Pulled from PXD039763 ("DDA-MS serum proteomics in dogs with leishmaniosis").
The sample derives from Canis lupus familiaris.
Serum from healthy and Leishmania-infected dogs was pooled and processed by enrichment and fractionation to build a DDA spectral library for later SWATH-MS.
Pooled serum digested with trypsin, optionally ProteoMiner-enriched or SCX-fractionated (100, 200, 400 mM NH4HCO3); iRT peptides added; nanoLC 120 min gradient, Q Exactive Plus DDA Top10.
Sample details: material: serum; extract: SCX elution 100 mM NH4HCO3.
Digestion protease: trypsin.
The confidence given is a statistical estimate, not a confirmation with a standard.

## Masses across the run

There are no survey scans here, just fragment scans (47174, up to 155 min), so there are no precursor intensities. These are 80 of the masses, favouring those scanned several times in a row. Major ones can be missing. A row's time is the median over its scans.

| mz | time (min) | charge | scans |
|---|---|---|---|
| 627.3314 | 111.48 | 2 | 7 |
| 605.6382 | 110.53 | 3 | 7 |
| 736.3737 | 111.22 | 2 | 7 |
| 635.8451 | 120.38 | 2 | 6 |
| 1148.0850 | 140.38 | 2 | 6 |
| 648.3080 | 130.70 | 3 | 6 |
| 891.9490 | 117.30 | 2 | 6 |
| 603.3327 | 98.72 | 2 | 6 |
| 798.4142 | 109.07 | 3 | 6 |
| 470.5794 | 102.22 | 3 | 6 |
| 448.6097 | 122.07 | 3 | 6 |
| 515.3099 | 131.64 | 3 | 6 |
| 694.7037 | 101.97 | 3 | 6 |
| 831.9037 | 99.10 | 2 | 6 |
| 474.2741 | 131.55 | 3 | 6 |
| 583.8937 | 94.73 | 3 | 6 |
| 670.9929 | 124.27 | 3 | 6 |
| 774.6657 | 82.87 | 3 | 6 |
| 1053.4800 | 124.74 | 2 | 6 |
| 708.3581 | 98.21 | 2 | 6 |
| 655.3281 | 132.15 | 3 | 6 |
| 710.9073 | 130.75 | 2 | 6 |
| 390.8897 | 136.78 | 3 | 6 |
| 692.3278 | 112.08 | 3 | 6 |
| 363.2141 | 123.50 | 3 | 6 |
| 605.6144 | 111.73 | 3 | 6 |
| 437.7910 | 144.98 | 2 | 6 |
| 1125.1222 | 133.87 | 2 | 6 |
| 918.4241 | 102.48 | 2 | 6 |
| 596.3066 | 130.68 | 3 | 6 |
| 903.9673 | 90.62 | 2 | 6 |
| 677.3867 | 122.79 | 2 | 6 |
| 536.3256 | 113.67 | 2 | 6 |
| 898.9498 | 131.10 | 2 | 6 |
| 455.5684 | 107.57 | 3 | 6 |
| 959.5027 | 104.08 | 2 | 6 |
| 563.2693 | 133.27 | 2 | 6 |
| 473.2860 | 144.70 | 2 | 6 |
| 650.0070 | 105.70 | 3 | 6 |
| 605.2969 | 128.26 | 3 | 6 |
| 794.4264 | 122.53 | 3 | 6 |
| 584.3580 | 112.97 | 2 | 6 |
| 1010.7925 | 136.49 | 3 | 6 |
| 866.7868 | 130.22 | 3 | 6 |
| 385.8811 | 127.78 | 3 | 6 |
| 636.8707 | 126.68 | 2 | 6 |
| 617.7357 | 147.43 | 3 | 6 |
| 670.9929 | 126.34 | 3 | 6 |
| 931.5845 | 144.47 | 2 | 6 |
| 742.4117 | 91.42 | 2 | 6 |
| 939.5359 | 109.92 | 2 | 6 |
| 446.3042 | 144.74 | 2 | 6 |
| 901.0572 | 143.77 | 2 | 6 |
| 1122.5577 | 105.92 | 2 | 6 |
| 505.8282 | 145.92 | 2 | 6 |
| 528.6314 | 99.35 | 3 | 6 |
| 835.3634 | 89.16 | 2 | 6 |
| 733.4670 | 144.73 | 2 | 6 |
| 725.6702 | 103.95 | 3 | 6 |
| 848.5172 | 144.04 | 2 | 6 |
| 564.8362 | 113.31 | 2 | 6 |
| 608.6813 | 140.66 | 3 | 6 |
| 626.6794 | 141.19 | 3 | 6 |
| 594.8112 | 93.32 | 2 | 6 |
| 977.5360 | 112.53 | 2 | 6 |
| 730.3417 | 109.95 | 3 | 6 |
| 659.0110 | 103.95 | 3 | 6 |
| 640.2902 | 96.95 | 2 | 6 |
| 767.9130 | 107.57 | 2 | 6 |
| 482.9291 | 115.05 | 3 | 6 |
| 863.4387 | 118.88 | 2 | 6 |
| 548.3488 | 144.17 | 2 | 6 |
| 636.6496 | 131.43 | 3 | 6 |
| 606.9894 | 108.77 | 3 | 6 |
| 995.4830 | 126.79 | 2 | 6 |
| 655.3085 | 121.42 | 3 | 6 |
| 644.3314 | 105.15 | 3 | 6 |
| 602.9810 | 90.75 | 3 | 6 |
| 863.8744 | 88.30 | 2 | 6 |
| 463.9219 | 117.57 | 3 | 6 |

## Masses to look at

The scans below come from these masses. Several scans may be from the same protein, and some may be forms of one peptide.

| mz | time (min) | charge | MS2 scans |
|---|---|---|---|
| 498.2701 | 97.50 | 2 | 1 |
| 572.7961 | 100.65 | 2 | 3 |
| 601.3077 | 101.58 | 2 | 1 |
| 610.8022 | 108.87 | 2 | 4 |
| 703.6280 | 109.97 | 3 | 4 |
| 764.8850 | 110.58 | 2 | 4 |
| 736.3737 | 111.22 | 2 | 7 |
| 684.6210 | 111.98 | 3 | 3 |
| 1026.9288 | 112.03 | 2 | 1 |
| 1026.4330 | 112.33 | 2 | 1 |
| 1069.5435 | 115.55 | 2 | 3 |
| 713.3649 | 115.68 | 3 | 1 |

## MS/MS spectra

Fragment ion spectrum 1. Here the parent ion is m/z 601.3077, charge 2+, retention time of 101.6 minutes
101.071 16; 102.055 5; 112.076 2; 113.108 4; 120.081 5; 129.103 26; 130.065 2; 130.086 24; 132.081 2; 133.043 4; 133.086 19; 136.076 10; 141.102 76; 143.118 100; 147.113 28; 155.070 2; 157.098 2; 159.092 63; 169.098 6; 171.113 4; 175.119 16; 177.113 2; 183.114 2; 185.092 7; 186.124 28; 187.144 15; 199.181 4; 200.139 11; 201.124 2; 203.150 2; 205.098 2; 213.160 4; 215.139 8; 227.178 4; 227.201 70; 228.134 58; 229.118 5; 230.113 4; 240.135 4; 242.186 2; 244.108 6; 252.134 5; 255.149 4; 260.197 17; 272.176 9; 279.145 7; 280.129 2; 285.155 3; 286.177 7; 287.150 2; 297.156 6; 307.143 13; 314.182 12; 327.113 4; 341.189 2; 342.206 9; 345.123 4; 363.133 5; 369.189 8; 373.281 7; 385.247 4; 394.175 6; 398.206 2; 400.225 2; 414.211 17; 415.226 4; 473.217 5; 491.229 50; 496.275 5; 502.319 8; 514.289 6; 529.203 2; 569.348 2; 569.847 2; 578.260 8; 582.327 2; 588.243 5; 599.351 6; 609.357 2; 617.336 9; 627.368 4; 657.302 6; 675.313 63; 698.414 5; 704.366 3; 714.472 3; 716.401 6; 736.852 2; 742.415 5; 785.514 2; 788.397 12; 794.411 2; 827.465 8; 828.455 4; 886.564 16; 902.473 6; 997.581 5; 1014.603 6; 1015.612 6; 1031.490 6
Ions assigned: 147.11 -> y1, 307.14 -> y2, 394.18 -> y3, 491.23 -> y4, 578.26 -> y5, 675.31 -> y6, 788.40 -> y7, 1031.49 -> y9, 171.11 -> b1, 228.13 -> b2, 414.21 -> b3, 129.10 -> y1-H2O, 130.09 -> y1-NH3, 473.22 -> y4-H2O, 657.30 -> y6-H2O, 143.12 -> a1, 200.14 -> a2, 157.10 -> internal PS-CO, 185.09 -> internal PS, 244.11 -> internal GW, 327.11 -> internal PSC(cam)-H2O, 345.12 -> internal PSC(cam), 529.20 -> internal PSPSC(cam), 133.04 -> immonium C(cam), 159.09 -> immonium W
Hits:
1. (cam)-LGWIPSPSC(cam)K: strong, 90%
Source protein: Complement factor H (CFH, A0A8C0S2A6)

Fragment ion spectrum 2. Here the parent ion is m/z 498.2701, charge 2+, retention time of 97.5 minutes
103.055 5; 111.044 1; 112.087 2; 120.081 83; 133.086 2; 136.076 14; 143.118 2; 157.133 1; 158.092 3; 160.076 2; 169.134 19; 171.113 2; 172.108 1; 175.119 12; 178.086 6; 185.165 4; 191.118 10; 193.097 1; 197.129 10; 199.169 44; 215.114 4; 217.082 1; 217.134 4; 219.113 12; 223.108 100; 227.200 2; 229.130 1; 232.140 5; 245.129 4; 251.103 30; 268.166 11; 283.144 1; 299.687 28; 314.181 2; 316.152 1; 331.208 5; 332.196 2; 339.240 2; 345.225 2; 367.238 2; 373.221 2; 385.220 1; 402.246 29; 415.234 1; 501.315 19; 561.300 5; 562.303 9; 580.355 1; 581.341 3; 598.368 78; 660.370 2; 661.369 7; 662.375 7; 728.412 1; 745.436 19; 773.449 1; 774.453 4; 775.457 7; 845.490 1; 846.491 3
Ions assigned: 175.12 -> y1, 232.14 -> y2, 331.21 -> y3, 402.25 -> y4, 501.32 -> y5, 598.37 -> y6, 299.69 -> y6++, 745.44 -> y7, 373.22 -> y7++, 251.10 -> b2, 158.09 -> y1-NH3, 215.11 -> y2-NH3, 314.18 -> y3-NH3, 385.22 -> y4-NH3, 581.34 -> y6-NH3, 728.41 -> y7-NH3, 223.11 -> a2, 143.12 -> internal VA-CO, 169.13 -> internal PV-CO, 171.11 -> internal VA, 197.13 -> internal PV, 217.13 -> internal FP-CO, 245.13 -> internal FP, 268.17 -> internal PVA, 415.23 -> internal FPVA, 112.09 -> immonium R-NH3, 120.08 -> immonium F, 136.08 -> immonium Y
Hits:
1. SYFPVAVGR: very strong, 99%
Source protein: Complement factor H (CFH, A0A8C0S2A6)

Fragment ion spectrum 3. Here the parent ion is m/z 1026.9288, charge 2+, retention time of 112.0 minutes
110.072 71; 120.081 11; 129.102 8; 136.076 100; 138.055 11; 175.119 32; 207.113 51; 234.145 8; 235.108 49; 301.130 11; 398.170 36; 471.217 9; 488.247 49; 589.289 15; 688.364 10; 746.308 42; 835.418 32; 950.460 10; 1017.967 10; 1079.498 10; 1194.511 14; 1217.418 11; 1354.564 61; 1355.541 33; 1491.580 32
Ions assigned: 175.12 -> y1, 488.25 -> y4, 589.29 -> y5, 688.36 -> y6, 835.42 -> y7, 950.46 -> y8, 1079.50 -> y9, 1194.51 -> y10, 1354.56 -> y11, 746.31 -> y12++, 235.11 -> b2, 398.17 -> b3, 1217.42 -> b9, 471.22 -> y4-NH3, 207.11 -> a2, 301.13 -> internal YH, 110.07 -> immonium H, 120.08 -> immonium F, 136.08 -> immonium Y
Hits:
1. SFYYHC(cam)DEDFVTPSER selected as M+1: very strong, 99%
Source protein: Complement factor H (CFH, A0A8C0S2A6)

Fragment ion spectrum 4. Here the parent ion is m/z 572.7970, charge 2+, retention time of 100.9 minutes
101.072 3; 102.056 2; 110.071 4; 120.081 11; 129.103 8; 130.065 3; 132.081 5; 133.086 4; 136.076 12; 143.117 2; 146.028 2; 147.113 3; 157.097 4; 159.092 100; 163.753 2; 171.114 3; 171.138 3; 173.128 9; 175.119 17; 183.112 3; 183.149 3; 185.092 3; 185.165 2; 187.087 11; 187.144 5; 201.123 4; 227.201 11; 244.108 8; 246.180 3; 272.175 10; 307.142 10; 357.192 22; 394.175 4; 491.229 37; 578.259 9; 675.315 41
Relative to scan 1, this peptide measures about 57.02 Da lighter. Shared peaks include that scan's y1, y2, y3, y4, y5 and y6. Moved by the same mass: scan 1's b2 to 171.11, b3 to 357.19.
Ions assigned: 147.11 -> y1, 307.14 -> y2, 394.18 -> y3, 491.23 -> y4, 578.26 -> y5, 675.32 -> y6, 171.11 -> b2, 357.19 -> b3, 129.10 -> y1-H2O, 143.12 -> a2, 157.10 -> internal PS-CO, 185.09 -> internal PS, 244.11 -> internal GW, 159.09 -> immonium W
Hits:
1. LGWIPSPSC(cam)K: very strong, 99%
Source protein: Complement factor H (CFH, A0A8C0S2A6)

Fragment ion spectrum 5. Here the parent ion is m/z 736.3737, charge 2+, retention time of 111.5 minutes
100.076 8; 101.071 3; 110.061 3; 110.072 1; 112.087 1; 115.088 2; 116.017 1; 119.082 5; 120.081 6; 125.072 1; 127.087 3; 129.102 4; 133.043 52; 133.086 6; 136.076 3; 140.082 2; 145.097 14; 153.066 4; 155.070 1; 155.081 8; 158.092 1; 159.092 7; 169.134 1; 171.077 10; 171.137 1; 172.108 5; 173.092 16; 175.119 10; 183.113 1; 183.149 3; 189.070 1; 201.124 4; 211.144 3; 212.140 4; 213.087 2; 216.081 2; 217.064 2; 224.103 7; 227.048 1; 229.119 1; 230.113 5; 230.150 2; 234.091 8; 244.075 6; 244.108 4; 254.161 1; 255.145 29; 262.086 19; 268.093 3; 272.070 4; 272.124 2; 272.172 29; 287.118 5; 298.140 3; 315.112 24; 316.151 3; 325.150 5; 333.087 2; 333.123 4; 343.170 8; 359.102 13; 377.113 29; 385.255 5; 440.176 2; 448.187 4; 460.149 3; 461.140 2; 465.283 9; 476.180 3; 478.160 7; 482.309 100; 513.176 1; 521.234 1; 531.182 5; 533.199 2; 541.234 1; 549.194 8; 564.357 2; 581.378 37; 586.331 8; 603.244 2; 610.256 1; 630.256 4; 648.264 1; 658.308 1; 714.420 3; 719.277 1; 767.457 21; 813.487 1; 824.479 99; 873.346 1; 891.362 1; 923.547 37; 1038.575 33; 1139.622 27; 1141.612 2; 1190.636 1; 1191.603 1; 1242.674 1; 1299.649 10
Ions assigned: 175.12 -> y1, 272.17 -> y2, 385.26 -> y3, 482.31 -> y4, 581.38 -> y5, 767.46 -> y6, 824.48 -> y7, 923.55 -> y8, 1038.58 -> y9, 1139.62 -> y10, 1299.65 -> y11, 173.09 -> b2, 333.12 -> b3, 549.19 -> b5, 648.26 -> b6, 891.36 -> b8, 158.09 -> y1-NH3, 254.16 -> y2-H2O, 255.15 -> y2-NH3, 465.28 -> y4-NH3, 155.08 -> b2-H2O, 315.11 -> b3-H2O, 531.18 -> b5-H2O, 630.26 -> b6-H2O, 145.10 -> a2, 183.15 -> internal PL-CO, 211.14 -> internal PL, 234.09 -> internal TC(cam)-CO, 244.08 -> internal TC(cam)-H2O, 244.11 -> internal GW, 262.09 -> internal TC(cam), 272.12 -> internal DVG, 298.14 -> internal TDV-H2O, 316.15 -> internal TDV, 359.10 -> internal C(cam)TD-H2O, 377.11 -> internal C(cam)TD, 476.18 -> internal C(cam)TDV, 478.16 -> internal TC(cam)TD, 112.09 -> immonium R-NH3, 133.04 -> immonium C(cam), 159.09 -> immonium W
Hits:
1. ATC(cam)TDVGWVPLPR: very strong, 99%
Source protein: Complement factor H (CFH, A0A8C0S2A6)

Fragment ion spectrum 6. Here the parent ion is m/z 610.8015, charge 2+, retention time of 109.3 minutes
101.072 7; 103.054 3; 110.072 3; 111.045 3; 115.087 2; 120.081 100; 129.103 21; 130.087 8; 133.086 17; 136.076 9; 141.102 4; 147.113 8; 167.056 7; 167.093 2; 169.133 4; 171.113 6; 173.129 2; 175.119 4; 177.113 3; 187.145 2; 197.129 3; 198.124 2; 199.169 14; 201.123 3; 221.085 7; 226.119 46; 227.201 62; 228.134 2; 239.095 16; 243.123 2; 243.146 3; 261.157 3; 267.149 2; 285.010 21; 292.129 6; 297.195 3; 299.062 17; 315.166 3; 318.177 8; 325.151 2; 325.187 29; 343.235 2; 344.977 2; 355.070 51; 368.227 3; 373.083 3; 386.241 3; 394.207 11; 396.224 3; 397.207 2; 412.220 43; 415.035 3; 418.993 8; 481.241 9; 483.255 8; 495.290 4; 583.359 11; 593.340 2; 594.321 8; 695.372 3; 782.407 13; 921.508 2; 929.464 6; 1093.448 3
Ions assigned: 147.11 -> y1, 261.16 -> y2, 318.18 -> y3, 481.24 -> y4, 594.32 -> y5, 695.37 -> y6, 782.41 -> y7, 929.46 -> y8, 292.13 -> b3, 129.10 -> y1-H2O, 130.09 -> y1-NH3, 243.15 -> y2-H2O, 120.08 -> immonium F, 136.08 -> immonium Y
Hits:
1. SGFFSTIYGNK: very strong, 99%
Source protein: Complement factor H (CFH, A0A8C0S2A6)

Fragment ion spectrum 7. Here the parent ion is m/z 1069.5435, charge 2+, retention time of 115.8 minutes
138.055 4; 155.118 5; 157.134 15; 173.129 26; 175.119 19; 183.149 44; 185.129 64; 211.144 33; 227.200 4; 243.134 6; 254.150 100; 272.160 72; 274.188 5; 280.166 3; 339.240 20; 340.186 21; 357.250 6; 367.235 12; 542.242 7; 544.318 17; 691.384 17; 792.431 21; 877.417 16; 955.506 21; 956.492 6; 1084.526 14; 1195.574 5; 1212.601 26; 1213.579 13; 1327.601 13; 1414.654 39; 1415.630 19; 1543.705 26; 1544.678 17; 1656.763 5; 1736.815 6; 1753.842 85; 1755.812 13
Ions assigned: 175.12 -> y1, 274.19 -> y2, 544.32 -> y5, 691.38 -> y6, 792.43 -> y7, 955.51 -> y8, 1084.53 -> y9, 1212.60 -> y10, 1414.65 -> y12, 1543.71 -> y13, 1656.76 -> y14, 1753.84 -> y15, 877.42 -> y15++, 185.13 -> b2, 272.16 -> b3, 1195.57 -> y10-NH3, 1736.82 -> y15-NH3, 254.15 -> b3-H2O, 367.24 -> b4-H2O, 157.13 -> a2, 183.15 -> internal IP-CO, 211.14 -> internal IP, 243.13 -> internal LE, 340.19 -> internal PLE, 542.24 -> internal PLESD
Hits:
1. LASIPLESDQEYTFGNVVR: very strong, 99%
Source protein: Complement factor H (CFH, A0A8C0S2A6)

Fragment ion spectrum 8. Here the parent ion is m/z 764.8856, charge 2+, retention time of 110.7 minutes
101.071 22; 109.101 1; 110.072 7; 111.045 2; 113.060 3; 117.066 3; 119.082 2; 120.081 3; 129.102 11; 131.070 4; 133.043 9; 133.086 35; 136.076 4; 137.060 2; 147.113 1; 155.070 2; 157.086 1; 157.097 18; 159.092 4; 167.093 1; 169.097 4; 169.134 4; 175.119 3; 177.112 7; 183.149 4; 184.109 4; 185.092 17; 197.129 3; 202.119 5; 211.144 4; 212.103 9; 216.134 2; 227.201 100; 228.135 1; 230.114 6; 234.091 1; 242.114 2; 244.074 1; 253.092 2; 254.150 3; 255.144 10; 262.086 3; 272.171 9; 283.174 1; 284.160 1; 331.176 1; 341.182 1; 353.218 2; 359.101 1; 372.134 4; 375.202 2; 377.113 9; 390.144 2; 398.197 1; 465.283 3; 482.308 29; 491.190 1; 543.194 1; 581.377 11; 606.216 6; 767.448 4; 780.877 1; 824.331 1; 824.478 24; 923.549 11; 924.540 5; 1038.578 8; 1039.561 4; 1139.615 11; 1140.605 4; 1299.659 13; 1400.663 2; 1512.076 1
Against scan 5, this peptide measures about 57.02 Da heavier. Recurring here: that scan's y4, y5, y6, y7, y8, y9, y10 and y11. Shifted by that mass: scan 5's b2 to 230.11, b3 to 390.14, b5 to 606.22.
Ions assigned: 175.12 -> y1, 272.17 -> y2, 482.31 -> y4, 581.38 -> y5, 767.45 -> y6, 824.48 -> y7, 923.55 -> y8, 1038.58 -> y9, 1139.62 -> y10, 1299.66 -> y11, 230.11 -> b2, 390.14 -> b3, 491.19 -> b4, 606.22 -> b5, 255.14 -> y2-NH3, 465.28 -> y4-NH3, 212.10 -> b2-H2O, 372.13 -> b3-H2O, 101.07 -> a1, 202.12 -> a2, 359.10 -> internal C(cam)TD-H2O, 377.11 -> internal C(cam)TD, 133.04 -> immonium C(cam), 159.09 -> immonium W
Hits:
1. (cam)-ATC(cam)TDVGWVPLPR: moderate, 70%
Source protein: Complement factor H (CFH, A0A8C0S2A6), if the peptide is right

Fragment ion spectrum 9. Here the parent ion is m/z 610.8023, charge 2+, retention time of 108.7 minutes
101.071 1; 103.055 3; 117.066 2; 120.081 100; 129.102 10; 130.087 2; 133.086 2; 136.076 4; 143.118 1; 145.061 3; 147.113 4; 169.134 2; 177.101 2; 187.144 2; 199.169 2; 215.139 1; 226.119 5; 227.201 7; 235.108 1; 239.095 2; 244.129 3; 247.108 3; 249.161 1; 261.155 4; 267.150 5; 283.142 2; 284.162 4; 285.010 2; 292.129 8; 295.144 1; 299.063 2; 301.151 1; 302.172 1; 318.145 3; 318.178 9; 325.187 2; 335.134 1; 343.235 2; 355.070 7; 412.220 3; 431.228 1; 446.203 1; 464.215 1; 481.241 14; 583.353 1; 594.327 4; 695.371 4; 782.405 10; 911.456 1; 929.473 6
Same precursor as scan 6. The peaks in common include that scan's y1, y2, y3, y4, y5, y6, y7 and y8.
Ions assigned: 147.11 -> y1, 261.16 -> y2, 318.18 -> y3, 481.24 -> y4, 594.33 -> y5, 695.37 -> y6, 782.41 -> y7, 929.47 -> y8, 145.06 -> b2, 292.13 -> b3, 129.10 -> y1-H2O, 130.09 -> y1-NH3, 244.13 -> y2-NH3, 301.15 -> y3-NH3, 464.22 -> y4-NH3, 911.46 -> y8-H2O, 117.07 -> a2, 187.14 -> internal TI-CO, 215.14 -> internal TI, 235.11 -> internal FS, 267.15 -> internal FF-CO, 284.16 -> internal STI-H2O, 295.14 -> internal FF, 302.17 -> internal STI, 335.13 -> internal YGN, 120.08 -> immonium F, 136.08 -> immonium Y
Hits:
1. SGFFSTIYGNK: very strong, 99%
Source protein: Complement factor H (CFH, A0A8C0S2A6)

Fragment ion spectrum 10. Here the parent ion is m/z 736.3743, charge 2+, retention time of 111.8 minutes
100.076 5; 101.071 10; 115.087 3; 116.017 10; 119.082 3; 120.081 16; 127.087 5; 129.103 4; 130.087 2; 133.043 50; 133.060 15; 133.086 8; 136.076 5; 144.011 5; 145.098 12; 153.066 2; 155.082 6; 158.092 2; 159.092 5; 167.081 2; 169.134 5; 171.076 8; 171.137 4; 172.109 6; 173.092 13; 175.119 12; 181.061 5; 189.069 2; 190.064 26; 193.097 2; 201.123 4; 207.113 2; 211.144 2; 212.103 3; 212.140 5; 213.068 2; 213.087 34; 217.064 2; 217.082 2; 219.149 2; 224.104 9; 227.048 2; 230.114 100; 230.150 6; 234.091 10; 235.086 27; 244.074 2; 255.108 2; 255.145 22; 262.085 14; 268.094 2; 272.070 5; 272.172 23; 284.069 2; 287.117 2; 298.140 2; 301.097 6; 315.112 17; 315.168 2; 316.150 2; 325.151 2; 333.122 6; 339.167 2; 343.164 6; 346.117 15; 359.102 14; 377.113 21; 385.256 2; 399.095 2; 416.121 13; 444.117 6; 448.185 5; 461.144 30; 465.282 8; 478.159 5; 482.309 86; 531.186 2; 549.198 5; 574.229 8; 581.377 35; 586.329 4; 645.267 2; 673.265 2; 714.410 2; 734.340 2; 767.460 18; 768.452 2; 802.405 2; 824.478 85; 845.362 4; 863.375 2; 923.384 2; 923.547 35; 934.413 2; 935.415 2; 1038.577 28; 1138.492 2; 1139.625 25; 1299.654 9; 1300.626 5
The same precursor as scan 5 and at about the same time. Shared peaks include scan 5's y4, y5, y6, y7, y8, y9, y10 and y11.
Ions assigned: 175.12 -> y1, 272.17 -> y2, 385.26 -> y3, 482.31 -> y4, 581.38 -> y5, 767.46 -> y6, 824.48 -> y7, 923.55 -> y8, 1038.58 -> y9, 1139.63 -> y10, 1299.65 -> y11, 173.09 -> b2, 333.12 -> b3, 549.20 -> b5, 158.09 -> y1-NH3, 255.15 -> y2-NH3, 465.28 -> y4-NH3, 155.08 -> b2-H2O, 315.11 -> b3-H2O, 531.19 -> b5-H2O, 145.10 -> a2, 211.14 -> internal PL, 217.08 -> internal TD, 234.09 -> internal TC(cam)-CO, 244.07 -> internal TC(cam)-H2O, 262.09 -> internal TC(cam), 298.14 -> internal TDV-H2O, 316.15 -> internal TDV, 359.10 -> internal C(cam)TD-H2O, 377.11 -> internal C(cam)TD, 478.16 -> internal TC(cam)TD, 133.04 -> immonium C(cam), 159.09 -> immonium W
Hits:
1. ATC(cam)TDVGWVPLPR: very strong, 99%
Source protein: Complement factor H (CFH, A0A8C0S2A6)

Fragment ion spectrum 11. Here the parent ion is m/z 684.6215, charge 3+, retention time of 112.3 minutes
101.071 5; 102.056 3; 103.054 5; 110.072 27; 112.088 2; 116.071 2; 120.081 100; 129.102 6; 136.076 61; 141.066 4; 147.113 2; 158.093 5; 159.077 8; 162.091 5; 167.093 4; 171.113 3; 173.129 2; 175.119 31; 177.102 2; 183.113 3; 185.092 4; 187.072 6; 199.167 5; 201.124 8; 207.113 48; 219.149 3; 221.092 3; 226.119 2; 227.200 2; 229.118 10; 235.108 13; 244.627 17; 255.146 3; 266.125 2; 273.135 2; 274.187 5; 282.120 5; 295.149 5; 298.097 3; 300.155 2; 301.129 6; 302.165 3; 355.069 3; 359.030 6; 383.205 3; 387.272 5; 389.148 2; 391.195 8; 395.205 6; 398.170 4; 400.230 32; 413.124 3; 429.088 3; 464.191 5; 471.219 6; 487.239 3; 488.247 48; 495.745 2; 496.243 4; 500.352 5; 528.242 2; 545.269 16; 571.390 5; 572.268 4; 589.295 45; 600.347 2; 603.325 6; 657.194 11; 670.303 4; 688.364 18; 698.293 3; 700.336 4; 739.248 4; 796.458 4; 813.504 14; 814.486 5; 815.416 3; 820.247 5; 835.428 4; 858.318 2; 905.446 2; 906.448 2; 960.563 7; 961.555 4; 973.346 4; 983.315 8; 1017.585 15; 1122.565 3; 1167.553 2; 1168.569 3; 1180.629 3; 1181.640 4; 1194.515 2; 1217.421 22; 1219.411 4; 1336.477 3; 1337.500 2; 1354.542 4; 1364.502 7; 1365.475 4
Ions assigned: 175.12 -> y1, 391.20 -> y3, 488.25 -> y4, 244.63 -> y4++, 589.30 -> y5, 295.15 -> y5++, 688.36 -> y6, 835.43 -> y7, 1194.52 -> y10, 1354.54 -> y11, 235.11 -> b2, 398.17 -> b3, 698.29 -> b5, 858.32 -> b6, 973.35 -> b7, 1217.42 -> b9, 1364.50 -> b10, 158.09 -> y1-NH3, 471.22 -> y4-NH3, 572.27 -> y5-NH3, 207.11 -> a2, 670.30 -> a5, 173.13 -> internal VT-CO, 183.11 -> internal VT-H2O, 185.09 -> internal PS, 201.12 -> internal VT, 273.14 -> internal YH-CO, 298.10 -> internal HC(cam), 301.13 -> internal YH, 413.12 -> internal HC(cam)D, 464.19 -> internal YYH, 102.06 -> immonium E, 110.07 -> immonium H, 112.09 -> immonium R-NH3, 120.08 -> immonium F, 136.08 -> immonium Y
Hits:
1. SFYYHC(cam)DEDFVTPSER: very strong, 99%
Source protein: Complement factor H (CFH, A0A8C0S2A6)

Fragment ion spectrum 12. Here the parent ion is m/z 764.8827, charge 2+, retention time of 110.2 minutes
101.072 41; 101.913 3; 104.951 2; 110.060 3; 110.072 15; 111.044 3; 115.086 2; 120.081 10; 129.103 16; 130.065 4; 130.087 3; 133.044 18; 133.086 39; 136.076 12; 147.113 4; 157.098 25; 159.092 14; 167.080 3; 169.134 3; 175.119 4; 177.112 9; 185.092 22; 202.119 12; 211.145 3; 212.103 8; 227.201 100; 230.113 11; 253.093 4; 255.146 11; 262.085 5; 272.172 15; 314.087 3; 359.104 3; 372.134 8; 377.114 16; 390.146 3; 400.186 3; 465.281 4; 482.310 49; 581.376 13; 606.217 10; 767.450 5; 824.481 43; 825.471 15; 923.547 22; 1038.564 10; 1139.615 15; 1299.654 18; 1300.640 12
Relative to scan 10, this peptide measures about 57.02 Da heavier. The peaks in common include that scan's y4, y5, y6, y7, y8, y9, y10 and y11. Moved by the same mass: scan 10's b2 to 230.11, b3 to 390.15, b5 to 606.22.
Ions assigned: 175.12 -> y1, 272.17 -> y2, 482.31 -> y4, 581.38 -> y5, 767.45 -> y6, 824.48 -> y7, 923.55 -> y8, 1038.56 -> y9, 1139.62 -> y10, 1299.65 -> y11, 230.11 -> b2, 390.15 -> b3, 606.22 -> b5, 255.15 -> y2-NH3, 465.28 -> y4-NH3, 212.10 -> b2-H2O, 372.13 -> b3-H2O, 101.07 -> a1, 202.12 -> a2, 129.10 -> internal VG-CO, 157.10 -> internal VG, 211.15 -> internal PL, 262.09 -> internal TC(cam), 359.10 -> internal C(cam)TD-H2O, 377.11 -> internal C(cam)TD, 133.04 -> immonium C(cam), 159.09 -> immonium W
Hits:
1. (cam)-ATC(cam)TDVGWVPLPR: moderate, 70%
Source protein: Complement factor H (CFH, A0A8C0S2A6), if the peptide is right

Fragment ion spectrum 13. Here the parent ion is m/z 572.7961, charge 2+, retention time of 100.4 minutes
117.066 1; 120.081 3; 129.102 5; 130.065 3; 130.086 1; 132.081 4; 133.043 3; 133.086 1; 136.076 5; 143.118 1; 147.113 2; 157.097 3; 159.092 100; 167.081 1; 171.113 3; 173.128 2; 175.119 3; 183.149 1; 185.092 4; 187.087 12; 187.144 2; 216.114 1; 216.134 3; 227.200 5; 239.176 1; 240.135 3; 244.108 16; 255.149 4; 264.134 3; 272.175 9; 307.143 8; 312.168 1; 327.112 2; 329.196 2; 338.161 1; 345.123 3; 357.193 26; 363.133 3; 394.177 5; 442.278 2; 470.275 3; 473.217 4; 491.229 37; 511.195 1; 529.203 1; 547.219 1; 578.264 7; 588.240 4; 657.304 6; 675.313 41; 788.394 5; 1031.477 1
Same precursor as scan 4. Shared peaks include that scan's b2, b3, y1, y2, y3, y4, y5 and y6.
Ions assigned: 147.11 -> y1, 307.14 -> y2, 394.18 -> y3, 491.23 -> y4, 578.26 -> y5, 675.31 -> y6, 338.16 -> y6++, 788.39 -> y7, 171.11 -> b2, 357.19 -> b3, 470.28 -> b4, 129.10 -> y1-H2O, 130.09 -> y1-NH3, 473.22 -> y4-H2O, 657.30 -> y6-H2O, 143.12 -> a2, 329.20 -> a3, 157.10 -> internal PS-CO, 167.08 -> internal PS-H2O, 185.09 -> internal PS, 216.11 -> internal GW-CO, 244.11 -> internal GW, 327.11 -> internal PSC(cam)-H2O, 345.12 -> internal PSC(cam), 133.04 -> immonium C(cam), 159.09 -> immonium W
Hits:
1. LGWIPSPSC(cam)K: very strong, 99%
Source protein: Complement factor H (CFH, A0A8C0S2A6)

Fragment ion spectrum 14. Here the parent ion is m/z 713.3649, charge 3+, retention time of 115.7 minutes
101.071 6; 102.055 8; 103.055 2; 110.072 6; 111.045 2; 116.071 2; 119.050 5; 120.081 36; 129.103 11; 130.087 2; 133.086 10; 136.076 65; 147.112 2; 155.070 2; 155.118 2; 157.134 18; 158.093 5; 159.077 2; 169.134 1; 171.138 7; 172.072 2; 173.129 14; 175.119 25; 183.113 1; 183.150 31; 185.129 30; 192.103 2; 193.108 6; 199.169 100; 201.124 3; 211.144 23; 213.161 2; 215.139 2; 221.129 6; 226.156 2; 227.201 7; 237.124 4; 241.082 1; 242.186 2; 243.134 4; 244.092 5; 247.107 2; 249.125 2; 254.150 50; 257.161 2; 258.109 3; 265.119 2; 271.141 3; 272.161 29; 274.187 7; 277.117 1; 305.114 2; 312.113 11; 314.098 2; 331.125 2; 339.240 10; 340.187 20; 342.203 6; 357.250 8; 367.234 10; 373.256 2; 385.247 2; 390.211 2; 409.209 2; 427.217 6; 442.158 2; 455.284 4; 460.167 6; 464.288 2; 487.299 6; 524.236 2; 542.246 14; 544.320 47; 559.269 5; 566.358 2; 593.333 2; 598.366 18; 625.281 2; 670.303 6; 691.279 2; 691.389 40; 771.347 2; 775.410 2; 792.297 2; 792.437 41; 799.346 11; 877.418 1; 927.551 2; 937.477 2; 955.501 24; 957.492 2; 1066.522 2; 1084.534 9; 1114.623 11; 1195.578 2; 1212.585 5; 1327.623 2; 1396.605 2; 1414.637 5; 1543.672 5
The same neutral mass as scan 7, at another charge and at about the same time. Shared peaks include that scan's y1, y2, y5, y6, y7, y8, y9 and y15++.
Ions assigned: 175.12 -> y1, 274.19 -> y2, 373.26 -> y3, 487.30 -> y4, 544.32 -> y5, 691.39 -> y6, 792.44 -> y7, 955.50 -> y8, 1084.53 -> y9, 1327.62 -> y11, 877.42 -> y15++, 185.13 -> b2, 272.16 -> b3, 385.25 -> b4, 158.09 -> y1-NH3, 257.16 -> y2-NH3, 775.41 -> y7-NH3, 1066.52 -> y9-H2O, 1195.58 -> y10-NH3, 254.15 -> b3-H2O, 367.23 -> b4-H2O, 464.29 -> b5-H2O, 157.13 -> a2, 357.25 -> a4, 159.08 -> internal AS, 172.07 -> internal GN, 173.13 -> internal SI-CO, 183.11 -> internal SI-H2O, 183.15 -> internal IP-CO, 201.12 -> internal SI, 211.14 -> internal IP, 215.14 -> internal LE-CO, 221.13 -> internal TF-CO, 237.12 -> internal YT-CO, 243.13 -> internal LE, 244.09 -> internal DQ, 247.11 -> internal YT-H2O, 249.13 -> internal TF, 258.11 -> internal QE, 265.12 -> internal YT, 271.14 -> internal GNV, 331.13 -> internal SDQ, 340.19 -> internal PLE, 427.22 -> internal PLES, 460.17 -> internal ESDQ, 542.25 -> internal PLESD, 670.30 -> internal PLESDQ, 101.07 -> immonium Q, 102.06 -> immonium E, 120.08 -> immonium F, 136.08 -> immonium Y
Hits:
1. LASIPLESDQEYTFGNVVR: very strong, 99%
Source protein: Complement factor H (CFH, A0A8C0S2A6)

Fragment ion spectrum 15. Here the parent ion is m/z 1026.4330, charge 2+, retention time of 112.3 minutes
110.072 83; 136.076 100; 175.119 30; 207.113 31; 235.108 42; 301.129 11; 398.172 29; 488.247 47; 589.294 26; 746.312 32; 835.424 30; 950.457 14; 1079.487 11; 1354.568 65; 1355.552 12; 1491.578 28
Same neutral mass as scan 11, in a different charge state and at about the same time. Shared peaks include scan 11's b2, b3, y1, y4, y5, y7 and y11.
Ions assigned: 175.12 -> y1, 488.25 -> y4, 589.29 -> y5, 835.42 -> y7, 950.46 -> y8, 1354.57 -> y11, 746.31 -> y12++, 235.11 -> b2, 398.17 -> b3, 207.11 -> a2, 301.13 -> internal YH, 110.07 -> immonium H, 136.08 -> immonium Y
Hits:
1. SFYYHC(cam)DEDFVTPSER: very strong, 99%
Source protein: Complement factor H (CFH, A0A8C0S2A6)

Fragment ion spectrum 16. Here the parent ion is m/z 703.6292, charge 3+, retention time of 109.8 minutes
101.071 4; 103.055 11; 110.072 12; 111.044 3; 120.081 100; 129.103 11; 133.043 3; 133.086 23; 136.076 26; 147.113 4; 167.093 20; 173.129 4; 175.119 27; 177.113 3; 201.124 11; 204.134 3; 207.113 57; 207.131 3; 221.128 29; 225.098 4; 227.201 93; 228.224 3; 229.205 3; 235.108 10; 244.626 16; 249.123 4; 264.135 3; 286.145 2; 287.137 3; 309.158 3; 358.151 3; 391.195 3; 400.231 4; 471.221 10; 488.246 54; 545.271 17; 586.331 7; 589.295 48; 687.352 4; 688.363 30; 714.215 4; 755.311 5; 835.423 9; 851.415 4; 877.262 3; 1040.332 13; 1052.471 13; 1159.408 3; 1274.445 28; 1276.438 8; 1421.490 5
Relative to scan 15, this peptide measures about 57.01 Da heavier. The peaks in common include that scan's b2, y1, y4, y5 and y7.
Ions assigned: 175.12 -> y1, 391.20 -> y3, 488.25 -> y4, 244.63 -> y4++, 589.30 -> y5, 688.36 -> y6, 835.42 -> y7, 235.11 -> b2, 755.31 -> b5, 1159.41 -> b8, 1274.45 -> b9, 1421.49 -> b10, 287.14 -> y2-NH3, 471.22 -> y4-NH3, 286.15 -> y5-H2O++, 207.11 -> a2, 173.13 -> internal VT-CO, 201.12 -> internal VT, 358.15 -> internal YH(cam), 110.07 -> immonium H, 120.08 -> immonium F, 133.04 -> immonium C(cam), 136.08 -> immonium Y
Hits:
1. SFYYH(cam)C(cam)DEDFVTPSER: weak, 60%
2. (cam)-SFYYHC(cam)DEDFVTPSER: very weak, 5%
Localization is not certain.
Source protein: Complement factor H (CFH, A0A8C0S2A6), if the peptide is right

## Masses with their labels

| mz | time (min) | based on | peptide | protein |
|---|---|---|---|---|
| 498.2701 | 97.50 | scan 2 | SYFPVAVGR | CFH |
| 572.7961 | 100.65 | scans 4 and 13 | LGWIPSPSC(cam)K | CFH |
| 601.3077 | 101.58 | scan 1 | (cam)-LGWIPSPSC(cam)K | CFH |
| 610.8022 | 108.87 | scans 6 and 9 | SGFFSTIYGNK | CFH |
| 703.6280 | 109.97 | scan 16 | SFYYH(cam)C(cam)DEDFVTPSER (uncertain) | CFH, if the peptide is right |
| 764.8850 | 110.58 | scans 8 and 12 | (cam)-ATC(cam)TDVGWVPLPR (uncertain) | CFH, if the peptide is right |
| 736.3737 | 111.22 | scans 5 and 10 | ATC(cam)TDVGWVPLPR | CFH |
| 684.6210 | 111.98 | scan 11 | SFYYHC(cam)DEDFVTPSER | CFH |
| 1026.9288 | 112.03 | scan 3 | SFYYHC(cam)DEDFVTPSER selected as M+1 | CFH |
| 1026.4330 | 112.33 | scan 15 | SFYYHC(cam)DEDFVTPSER | CFH |
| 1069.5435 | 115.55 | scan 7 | LASIPLESDQEYTFGNVVR | CFH |
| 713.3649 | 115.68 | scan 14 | LASIPLESDQEYTFGNVVR | CFH |

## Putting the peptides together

- Scans 1, 2, 3, 4, 5, 6, 7, 9, 10, 11, 13, 14 and 15: 6 peptides of Complement factor H (CFH, A0A8C0S2A6). These scans cover residues 157-175, 254-263, 296-319 and 341-365 of its 1233 residues. Scans 8, 12 and 16 may belong here too.